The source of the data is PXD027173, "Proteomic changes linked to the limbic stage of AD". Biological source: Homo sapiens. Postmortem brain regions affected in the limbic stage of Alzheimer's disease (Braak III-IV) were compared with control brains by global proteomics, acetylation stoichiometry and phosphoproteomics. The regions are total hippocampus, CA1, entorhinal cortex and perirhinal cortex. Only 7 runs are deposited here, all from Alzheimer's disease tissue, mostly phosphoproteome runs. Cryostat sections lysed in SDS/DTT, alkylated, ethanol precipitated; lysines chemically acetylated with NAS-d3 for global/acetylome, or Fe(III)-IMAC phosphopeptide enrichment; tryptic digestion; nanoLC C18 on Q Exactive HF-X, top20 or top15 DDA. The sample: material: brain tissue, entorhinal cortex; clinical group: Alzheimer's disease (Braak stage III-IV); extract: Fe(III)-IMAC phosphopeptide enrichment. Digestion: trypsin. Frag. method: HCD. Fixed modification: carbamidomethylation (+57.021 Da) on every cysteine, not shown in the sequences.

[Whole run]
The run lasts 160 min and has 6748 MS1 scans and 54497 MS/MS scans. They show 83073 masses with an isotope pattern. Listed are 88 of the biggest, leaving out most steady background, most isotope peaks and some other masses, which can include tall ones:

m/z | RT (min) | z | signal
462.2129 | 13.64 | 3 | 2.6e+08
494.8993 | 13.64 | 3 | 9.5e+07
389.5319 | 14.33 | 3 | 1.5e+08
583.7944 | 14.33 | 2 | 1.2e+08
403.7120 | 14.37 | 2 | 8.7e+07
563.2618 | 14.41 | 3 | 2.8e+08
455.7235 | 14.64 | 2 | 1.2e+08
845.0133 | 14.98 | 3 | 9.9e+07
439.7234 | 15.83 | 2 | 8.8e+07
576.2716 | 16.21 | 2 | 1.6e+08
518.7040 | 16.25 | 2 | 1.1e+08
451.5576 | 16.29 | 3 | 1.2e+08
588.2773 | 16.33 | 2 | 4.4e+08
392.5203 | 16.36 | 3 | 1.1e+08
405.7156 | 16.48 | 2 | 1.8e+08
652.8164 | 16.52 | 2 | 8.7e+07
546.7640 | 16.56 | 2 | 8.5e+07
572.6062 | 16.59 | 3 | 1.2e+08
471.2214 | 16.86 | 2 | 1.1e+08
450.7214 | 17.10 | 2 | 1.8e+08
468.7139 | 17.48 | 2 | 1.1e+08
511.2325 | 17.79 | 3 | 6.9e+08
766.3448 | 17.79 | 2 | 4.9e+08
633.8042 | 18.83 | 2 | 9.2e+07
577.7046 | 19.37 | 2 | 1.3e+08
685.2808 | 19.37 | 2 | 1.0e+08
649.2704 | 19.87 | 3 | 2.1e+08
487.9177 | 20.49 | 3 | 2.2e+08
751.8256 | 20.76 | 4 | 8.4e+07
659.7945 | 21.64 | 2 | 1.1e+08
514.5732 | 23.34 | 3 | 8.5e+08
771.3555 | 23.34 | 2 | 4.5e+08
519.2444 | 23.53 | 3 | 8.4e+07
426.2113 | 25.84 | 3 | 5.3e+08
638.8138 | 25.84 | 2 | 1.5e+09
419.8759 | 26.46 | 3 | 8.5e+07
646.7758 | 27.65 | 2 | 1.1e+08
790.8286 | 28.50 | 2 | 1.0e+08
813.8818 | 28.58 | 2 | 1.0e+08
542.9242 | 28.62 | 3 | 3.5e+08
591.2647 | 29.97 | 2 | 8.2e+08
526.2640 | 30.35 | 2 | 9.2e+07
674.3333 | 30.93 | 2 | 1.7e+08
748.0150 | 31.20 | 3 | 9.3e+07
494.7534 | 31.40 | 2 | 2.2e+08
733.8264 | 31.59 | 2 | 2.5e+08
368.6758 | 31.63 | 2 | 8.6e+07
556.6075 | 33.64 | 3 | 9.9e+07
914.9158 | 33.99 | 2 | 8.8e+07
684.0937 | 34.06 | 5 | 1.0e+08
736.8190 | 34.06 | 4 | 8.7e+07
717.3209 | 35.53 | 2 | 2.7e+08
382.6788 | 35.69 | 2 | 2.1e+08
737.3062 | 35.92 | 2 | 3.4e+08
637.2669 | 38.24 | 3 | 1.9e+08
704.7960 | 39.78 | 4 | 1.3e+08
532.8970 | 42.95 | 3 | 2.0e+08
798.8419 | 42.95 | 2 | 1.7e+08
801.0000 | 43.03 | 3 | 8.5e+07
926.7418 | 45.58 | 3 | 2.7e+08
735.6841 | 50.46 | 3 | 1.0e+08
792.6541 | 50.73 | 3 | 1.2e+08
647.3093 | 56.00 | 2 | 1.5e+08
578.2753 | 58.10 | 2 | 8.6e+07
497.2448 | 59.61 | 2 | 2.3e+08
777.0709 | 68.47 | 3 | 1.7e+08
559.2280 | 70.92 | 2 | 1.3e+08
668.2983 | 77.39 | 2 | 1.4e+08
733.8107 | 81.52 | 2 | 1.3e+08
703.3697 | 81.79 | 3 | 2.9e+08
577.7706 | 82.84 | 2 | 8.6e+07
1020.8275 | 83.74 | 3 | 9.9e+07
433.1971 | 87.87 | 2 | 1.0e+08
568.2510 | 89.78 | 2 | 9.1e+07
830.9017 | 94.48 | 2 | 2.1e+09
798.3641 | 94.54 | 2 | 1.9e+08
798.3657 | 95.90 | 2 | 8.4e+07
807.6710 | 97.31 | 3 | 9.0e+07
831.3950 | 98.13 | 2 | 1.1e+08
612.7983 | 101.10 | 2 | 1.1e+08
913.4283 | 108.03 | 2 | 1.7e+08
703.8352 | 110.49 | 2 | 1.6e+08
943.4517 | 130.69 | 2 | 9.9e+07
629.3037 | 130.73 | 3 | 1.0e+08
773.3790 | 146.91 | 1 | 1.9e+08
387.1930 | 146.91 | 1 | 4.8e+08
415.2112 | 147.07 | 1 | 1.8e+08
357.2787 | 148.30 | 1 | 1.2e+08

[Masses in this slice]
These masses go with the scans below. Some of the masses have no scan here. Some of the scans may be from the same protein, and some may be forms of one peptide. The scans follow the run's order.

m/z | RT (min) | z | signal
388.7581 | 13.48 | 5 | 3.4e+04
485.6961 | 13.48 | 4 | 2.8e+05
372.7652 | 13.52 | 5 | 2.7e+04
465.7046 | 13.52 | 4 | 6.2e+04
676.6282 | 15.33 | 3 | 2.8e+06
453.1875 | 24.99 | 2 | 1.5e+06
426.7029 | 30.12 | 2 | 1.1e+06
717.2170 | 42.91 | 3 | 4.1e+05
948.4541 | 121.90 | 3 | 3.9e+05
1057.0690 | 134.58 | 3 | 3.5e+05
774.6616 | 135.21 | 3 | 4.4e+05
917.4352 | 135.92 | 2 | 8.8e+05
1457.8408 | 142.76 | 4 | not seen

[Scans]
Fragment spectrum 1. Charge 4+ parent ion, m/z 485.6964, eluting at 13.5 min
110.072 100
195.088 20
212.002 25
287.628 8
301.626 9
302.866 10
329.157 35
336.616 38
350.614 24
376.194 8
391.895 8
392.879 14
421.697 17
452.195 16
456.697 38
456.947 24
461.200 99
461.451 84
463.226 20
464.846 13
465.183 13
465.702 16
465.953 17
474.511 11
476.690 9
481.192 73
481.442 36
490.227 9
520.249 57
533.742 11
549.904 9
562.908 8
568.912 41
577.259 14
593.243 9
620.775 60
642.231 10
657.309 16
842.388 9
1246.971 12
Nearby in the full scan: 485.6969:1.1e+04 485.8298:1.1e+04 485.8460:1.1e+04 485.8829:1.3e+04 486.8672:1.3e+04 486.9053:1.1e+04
Fragment ions:
mz,ion
376.194,y4+
463.226,y5+ +S
520.249,y6+ +G
657.309,y7+ +H
329.157,y7++
842.388,y9+ +GQ
421.697,y9++
490.227,y10++ +H
533.742,y11++ +S
577.259,y12++ +S
620.775,y13++ +S
195.088,b2+ +HG
350.614,b7++
642.231,b13++
465.183,b6-H3PO4+
301.626,b7-H3PO4++
593.243,b13-H3PO4++
461.200,prec-H3PO4++++
481.192,prec-H2O++++
481.442,prec-NH3++++
110.072,immonium H
461.451,prec-H3PO4++++ iso1
Putative peptide: HGS(ph)GSGHSSSHGQHGSGSGR
Conf.: 55%
Competing matches: HGSGS(ph)GHSSSHGQHGSGSGR, probability 45%
Source protein: Hornerin (HRNR, Q86YZ3), a common contaminant

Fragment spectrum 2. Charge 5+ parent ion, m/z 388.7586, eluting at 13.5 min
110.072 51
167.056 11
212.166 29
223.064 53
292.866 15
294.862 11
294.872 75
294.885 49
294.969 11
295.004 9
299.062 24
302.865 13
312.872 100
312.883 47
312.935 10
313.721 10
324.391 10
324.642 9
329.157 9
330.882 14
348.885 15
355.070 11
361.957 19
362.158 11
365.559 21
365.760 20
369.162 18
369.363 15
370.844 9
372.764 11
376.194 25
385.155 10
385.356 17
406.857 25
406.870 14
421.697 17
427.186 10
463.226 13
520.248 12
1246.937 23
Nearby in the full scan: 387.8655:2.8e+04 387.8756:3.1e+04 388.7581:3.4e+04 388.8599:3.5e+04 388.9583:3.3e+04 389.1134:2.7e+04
Fragment ions:
mz,ion
376.194,y4+
463.226,y5+ +S
520.248,y6+ +G
329.157,y7++ +H
421.697,y9++ +GQ
369.162,prec-H3PO4^5
385.155,prec-H2O^5
385.356,prec-NH3^5
110.072,immonium H
369.363,prec-H3PO4^5 iso1
Putative peptide: HGS(ph)GSGHSSSHGQHGSGSGR
Conf.: 20%
Competing matches: HGSGSGHS(ph)SSHGQHGSGSGR, probability 20%; HGSGSGHSS(ph)SHGQHGSGSGR, probability 15%; HGSGS(ph)GHSSSHGQHGSGSGR, probability 15%; none of these, probability 30%
Source protein: Hornerin (HRNR, Q86YZ3), a common contaminant, if the peptide is right

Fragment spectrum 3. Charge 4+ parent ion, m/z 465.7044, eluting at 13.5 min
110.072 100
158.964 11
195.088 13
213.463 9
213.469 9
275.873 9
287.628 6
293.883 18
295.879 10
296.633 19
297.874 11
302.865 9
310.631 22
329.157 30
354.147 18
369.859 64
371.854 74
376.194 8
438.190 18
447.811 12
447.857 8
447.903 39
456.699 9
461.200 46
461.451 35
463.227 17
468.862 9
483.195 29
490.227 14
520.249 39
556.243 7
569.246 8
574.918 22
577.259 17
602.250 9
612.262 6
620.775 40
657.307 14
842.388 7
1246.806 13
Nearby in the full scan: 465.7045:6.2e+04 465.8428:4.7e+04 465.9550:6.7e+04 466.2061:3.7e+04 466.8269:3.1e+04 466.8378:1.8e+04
Fragment ions:
mz,ion
376.194,y4+
463.227,y5+ +S
520.249,y6+ +G
657.307,y7+ +H
329.157,y7++
842.388,y9+ +GQ
490.227,y10++ +H
577.259,y12++ +SS
620.775,y13++ +S
574.918,y19+++
195.088,b2+ +HG
483.195,b6+
310.631,b7++ +H
354.147,b8++ +S
602.250,b13++
612.262,y13-NH3++
461.200,prec-H2O++++
461.451,prec-NH3++++
110.072,immonium H
Putative peptide: HGSGSGHSSSHGQHGSGSGR
Conf.: 99%
Source protein: Hornerin (HRNR, Q86YZ3), a common contaminant

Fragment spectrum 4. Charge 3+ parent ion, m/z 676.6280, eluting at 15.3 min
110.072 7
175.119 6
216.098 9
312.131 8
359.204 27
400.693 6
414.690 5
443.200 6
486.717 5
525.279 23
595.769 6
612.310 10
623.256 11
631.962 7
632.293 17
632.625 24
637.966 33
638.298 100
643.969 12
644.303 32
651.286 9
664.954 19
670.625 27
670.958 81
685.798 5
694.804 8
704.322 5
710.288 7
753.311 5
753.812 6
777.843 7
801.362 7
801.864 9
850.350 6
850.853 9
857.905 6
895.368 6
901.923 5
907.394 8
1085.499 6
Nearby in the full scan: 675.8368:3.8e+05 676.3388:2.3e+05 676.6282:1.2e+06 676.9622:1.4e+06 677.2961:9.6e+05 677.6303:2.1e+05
Fragment ions:
mz,ion
175.119,y1+ +R
359.204,y3+ +PS
623.256,y5+ +PS(ph)
312.131,y5++
710.288,y6+ +S
895.368,y8+ +GQ
753.311,y15++
850.350,y17++ +GH
216.098,b2+ +QS
595.769,b13++
525.279,y5-H3PO4+
612.310,y6-H3PO4+
1085.499,y12-H3PO4+
704.322,y15-H3PO4++
801.362,y17-H3PO4++
857.905,y18-H3PO4++
414.690,b8-NH3++
443.200,b9-NH3++
486.717,b10-NH3++
651.286,b14-NH3++
694.804,b15-NH3++
643.969,prec-H3PO4+++
670.625,prec-H2O+++
670.958,prec-NH3+++
110.072,immonium H
753.812,y15++ iso1
801.864,y17-H3PO4++ iso1
850.853,y17++ iso1
Putative peptide: QSLGHGQHGSGSGQSPS(ph)PSR
Conf.: 98%
Source protein: Hornerin (HRNR, Q86YZ3), a common contaminant

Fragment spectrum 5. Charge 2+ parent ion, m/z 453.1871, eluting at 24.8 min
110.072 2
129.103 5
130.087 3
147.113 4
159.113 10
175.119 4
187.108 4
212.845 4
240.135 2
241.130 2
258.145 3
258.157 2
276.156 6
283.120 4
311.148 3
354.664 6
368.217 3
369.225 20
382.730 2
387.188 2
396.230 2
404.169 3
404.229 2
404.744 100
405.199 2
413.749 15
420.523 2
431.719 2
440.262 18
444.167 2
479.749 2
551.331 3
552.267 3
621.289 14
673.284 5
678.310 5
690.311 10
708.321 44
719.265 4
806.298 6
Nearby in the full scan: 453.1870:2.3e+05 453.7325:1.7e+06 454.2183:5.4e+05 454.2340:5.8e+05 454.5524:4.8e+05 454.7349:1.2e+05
Fragment ions:
mz,ion
147.113,y1+ +K
276.156,y2+ +E
405.199,y3+ +E
552.267,y4+ +F
719.265,y5+ +S(ph)
806.298,y6+ +S
187.108,b2+ +VS
129.103,y1-H2O+
130.087,y1-NH3+
258.145,y2-H2O+
387.188,y3-H2O+
621.289,y5-H3PO4+
311.148,y5-H3PO4++
708.321,y6-H3PO4+
354.664,y6-H3PO4++
159.113,a2+
Putative peptide: VSS(ph)FEEK
Conf.: 99%
Source protein: Malate dehydrogenase, mitochondrial (MDH2, P40926)

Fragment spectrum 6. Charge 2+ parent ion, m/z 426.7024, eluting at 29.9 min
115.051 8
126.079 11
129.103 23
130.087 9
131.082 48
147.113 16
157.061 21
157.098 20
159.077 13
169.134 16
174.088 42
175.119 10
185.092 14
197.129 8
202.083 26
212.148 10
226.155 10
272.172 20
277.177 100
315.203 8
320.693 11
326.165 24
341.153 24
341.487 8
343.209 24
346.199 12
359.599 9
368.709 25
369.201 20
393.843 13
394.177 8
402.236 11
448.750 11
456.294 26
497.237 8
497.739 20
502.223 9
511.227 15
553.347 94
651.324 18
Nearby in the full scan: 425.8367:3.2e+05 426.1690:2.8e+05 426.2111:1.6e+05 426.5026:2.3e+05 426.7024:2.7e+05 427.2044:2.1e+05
Fragment ions:
mz,ion
175.119,y1+ +R
651.324,y5+
326.165,y5++
202.083,b2+ +NS
343.209,y3-H3PO4+
456.294,y4-H3PO4+
553.347,y5-H3PO4+
277.177,y5-H3PO4++
320.693,y6-H3PO4++
174.088,a2+
157.098,internal-SP-CO
185.092,internal-SP
Putative peptide: NSPLVS(ph)R
Conf.: 99%
Source protein: Malate dehydrogenase, mitochondrial (MDH2, P40926)

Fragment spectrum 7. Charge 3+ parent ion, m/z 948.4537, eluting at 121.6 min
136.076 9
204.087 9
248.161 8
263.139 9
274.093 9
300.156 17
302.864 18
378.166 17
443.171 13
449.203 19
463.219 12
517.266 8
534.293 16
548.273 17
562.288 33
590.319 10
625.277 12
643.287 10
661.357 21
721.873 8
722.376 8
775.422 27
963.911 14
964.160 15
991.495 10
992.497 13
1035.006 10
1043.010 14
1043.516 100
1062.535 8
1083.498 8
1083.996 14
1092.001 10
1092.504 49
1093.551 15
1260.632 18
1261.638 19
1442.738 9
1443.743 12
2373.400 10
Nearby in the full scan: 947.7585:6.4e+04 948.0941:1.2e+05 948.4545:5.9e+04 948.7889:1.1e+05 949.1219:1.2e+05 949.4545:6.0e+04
Fragment ions:
mz,ion
248.161,y2+ +TK
775.422,y7+
991.495,y9+ +SE
1062.535,y10+ +A
1260.632,y12+ +PT
1092.001,y20++
300.156,b3+ +LAD
463.219,b4+ +Y
562.288,b5+ +V
661.357,b6+ +V
1442.738,y14-H3PO4+
721.873,y14-H3PO4++
1043.010,y20-H3PO4++
1083.498,y20-NH3++
534.293,a5+
378.166,internal-DYV
443.171,internal-PGCQ
449.203,internal-ADYV
643.287,internal-PGCQTV
136.076,immonium Y
722.376,y14-H3PO4++ iso1
1083.996,y20-NH3++ iso1
1261.638,y12+ iso1
1443.743,y14-H3PO4+ iso1
Putative peptide: LADYVVPGCQTVLS(ph)PTASEPDTTLTK
Conf.: 90%
Source protein: Probable E3 ubiquitin-protein ligase HECTD4 (HECTD4, Q9Y4D8)

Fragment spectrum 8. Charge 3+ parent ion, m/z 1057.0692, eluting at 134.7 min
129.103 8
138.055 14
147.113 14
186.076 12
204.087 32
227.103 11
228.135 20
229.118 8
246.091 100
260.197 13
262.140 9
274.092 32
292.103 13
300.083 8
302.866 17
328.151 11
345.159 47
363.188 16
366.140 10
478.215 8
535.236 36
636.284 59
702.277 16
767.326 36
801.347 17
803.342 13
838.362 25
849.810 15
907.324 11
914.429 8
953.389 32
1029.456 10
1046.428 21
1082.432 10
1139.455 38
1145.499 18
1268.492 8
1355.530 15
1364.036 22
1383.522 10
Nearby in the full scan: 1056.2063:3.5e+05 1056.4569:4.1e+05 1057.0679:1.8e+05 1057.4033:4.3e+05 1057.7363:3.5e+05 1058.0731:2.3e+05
Fragment ions:
mz,ion
147.113,y1+ +K
262.140,y2+ +D
363.188,y3+ +T
478.215,y4+ +D
535.236,y5+ +G
636.284,y6+ +T
767.326,y7+ +M
838.362,y8+ +A
953.389,y9+ +D
1082.432,y10+ +E
1139.455,y11+ +G
1268.492,y12+ +E
1383.522,y13+ +D
246.091,b2+ +MN
345.159,b3+ +V
803.342,b7+
1046.428,b9+ +NE
1145.499,b10+ +V
129.103,y1-H2O+
849.810,y16-H3PO4++
907.324,y17-H3PO4++
1364.036,y25-H3PO4++
227.103,internal-PE
229.118,internal-EV
328.151,internal-PET
702.277,internal-PETMNE
Putative peptide: MNVPETMNEVLDMS(ph)DDEGEDAMTGDTDK
Conf.: 99%
Source protein: a variant or close relative of Ankyrin-3 (ANK3, Q12955)

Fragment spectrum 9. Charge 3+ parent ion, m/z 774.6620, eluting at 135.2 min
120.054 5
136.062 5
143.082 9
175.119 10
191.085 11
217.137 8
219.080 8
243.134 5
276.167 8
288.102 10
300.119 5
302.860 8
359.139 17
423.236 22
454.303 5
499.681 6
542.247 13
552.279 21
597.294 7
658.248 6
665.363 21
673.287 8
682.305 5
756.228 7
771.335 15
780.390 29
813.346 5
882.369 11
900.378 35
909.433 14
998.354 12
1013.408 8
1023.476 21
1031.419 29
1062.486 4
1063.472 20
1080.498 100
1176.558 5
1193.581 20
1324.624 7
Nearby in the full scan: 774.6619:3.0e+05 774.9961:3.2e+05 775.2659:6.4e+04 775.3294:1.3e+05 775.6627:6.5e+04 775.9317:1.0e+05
Fragment ions:
mz,ion
175.119,y1+ +R
276.167,y2+ +T
423.236,y3+ +F
552.279,y4+ +E
665.363,y5+ +L
780.390,y6+ +D
909.433,y7+ +E
1023.476,y8+ +N
1080.498,y9+ +G
1193.581,y10+ +I
597.294,y10++
1324.624,y11+ +M
219.080,b2+ +SM
756.228,b7+
998.354,b9+ +LE
1062.486,y9-H2O+
1063.472,y9-NH3+
1176.558,y10-NH3+
288.102,b3-H3PO4+
359.139,b4-H3PO4+
658.248,b7-H3PO4+
771.335,b8-H3PO4+
900.378,b9-H3PO4+
1031.419,b10-H3PO4+
191.085,a2+
243.134,internal-LE
300.119,internal-PSD
542.247,internal-PSDLE
673.287,internal-PSDLEM
Putative peptide: SMS(ph)APSDLEMIGNEDLEFTR
Conf.: 70%
Competing matches: SMSAPS(ph)DLEMIGNEDLEFTR, probability 25%; S(ph)MSAPSDLEMIGNEDLEFTR, probability 5%
Source protein: Probable E3 ubiquitin-protein ligase HECTD4 (HECTD4, Q9Y4D8)

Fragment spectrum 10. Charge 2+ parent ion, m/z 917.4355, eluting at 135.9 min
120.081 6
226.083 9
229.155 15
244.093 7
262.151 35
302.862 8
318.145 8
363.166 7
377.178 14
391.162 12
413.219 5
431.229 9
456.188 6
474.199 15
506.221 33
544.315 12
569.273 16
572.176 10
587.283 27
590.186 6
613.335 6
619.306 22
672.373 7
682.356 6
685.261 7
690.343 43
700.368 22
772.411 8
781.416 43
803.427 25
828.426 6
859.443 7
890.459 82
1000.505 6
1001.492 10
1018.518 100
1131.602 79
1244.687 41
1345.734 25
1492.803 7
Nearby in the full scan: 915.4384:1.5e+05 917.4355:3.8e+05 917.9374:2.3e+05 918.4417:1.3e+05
Fragment ions:
mz,ion
262.151,y2+ +SR
377.178,y3+ +D
506.221,y4+ +E
619.306,y5+ +I
690.343,y6+ +A
803.427,y7+ +L
890.459,y8+ +S
1018.518,y9+ +Q
1131.602,y10+ +L
1244.687,y11+ +L
1345.734,y12+ +T
1492.803,y13+ +F
590.186,b5+
1000.505,y9-H2O+
1001.492,y9-NH3+
781.416,y14-H3PO4++
244.093,b3-H3PO4+
391.162,b4-H3PO4+
572.176,b5-H2O+
685.261,b6-H2O+
120.081,immonium F
Putative peptide: SSS(ph)FTLLQSLAIEDSR
Conf.: 75%
Competing matches: SS(ph)SFTLLQSLAIEDSR, probability 15%; S(ph)SSFTLLQSLAIEDSR, probability 10%
Source protein: Probable E3 ubiquitin-protein ligase HECTD4 (HECTD4, Q9Y4D8)

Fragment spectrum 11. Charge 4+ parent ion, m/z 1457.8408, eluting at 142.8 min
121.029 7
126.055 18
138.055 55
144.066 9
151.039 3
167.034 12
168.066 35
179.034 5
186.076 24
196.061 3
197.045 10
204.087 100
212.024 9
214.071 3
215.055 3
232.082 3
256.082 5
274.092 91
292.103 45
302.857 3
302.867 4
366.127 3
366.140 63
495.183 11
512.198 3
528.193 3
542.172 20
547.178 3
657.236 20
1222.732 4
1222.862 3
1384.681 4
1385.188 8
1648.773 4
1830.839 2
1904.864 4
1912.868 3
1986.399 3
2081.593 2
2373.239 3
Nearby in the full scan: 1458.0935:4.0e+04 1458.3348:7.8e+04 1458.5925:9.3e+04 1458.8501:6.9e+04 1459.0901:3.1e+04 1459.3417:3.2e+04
Fragment ions: none
Putative peptide: no confident match

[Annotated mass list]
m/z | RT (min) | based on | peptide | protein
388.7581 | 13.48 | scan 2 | HGS(ph)GSGHSSSHGQHGSGSGR (only a guess) | HRNR, a contaminant, if the peptide is right
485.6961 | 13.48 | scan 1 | HGS(ph)GSGHSSSHGQHGSGSGR (site uncertain) | HRNR, a contaminant
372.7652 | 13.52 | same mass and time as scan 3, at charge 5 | HGSGSGHSSSHGQHGSGSGR | HRNR, a contaminant
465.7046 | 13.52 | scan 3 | HGSGSGHSSSHGQHGSGSGR | HRNR, a contaminant
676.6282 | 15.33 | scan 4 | QSLGHGQHGSGSGQSPS(ph)PSR | HRNR, a contaminant
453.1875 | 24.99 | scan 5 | VSS(ph)FEEK | MDH2
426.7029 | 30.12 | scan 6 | NSPLVS(ph)R | MDH2
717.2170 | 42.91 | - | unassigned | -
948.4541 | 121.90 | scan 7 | LADYVVPGCQTVLS(ph)PTASEPDTTLTK | HECTD4
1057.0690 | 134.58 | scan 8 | MNVPETMNEVLDMS(ph)DDEGEDAMTGDTDK | a variant or close relative of ANK3
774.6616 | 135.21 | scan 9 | SMS(ph)APSDLEMIGNEDLEFTR (site uncertain) | HECTD4
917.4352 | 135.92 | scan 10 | SSS(ph)FTLLQSLAIEDSR (site uncertain) | HECTD4
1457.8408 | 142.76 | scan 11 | unassigned | -

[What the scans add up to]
- Scans 1, 3 and 4: 2 peptides of Hornerin (HRNR, Q86YZ3), a common contaminant. These scans cover residues 992-1011 and 2188-2207 of its 2850 residues. Scan 2 may belong here too.
- Scans 5 and 6: 2 peptides of Malate dehydrogenase, mitochondrial (MDH2, P40926). These scans cover residues 46-52 and 308-314 of its 338 residues.
- Scans 7, 9 and 10: 3 peptides of Probable E3 ubiquitin-protein ligase HECTD4 (HECTD4, Q9Y4D8). These scans cover residues 1105-1124, 1137-1152 and 1480-1505 of its 3996 residues.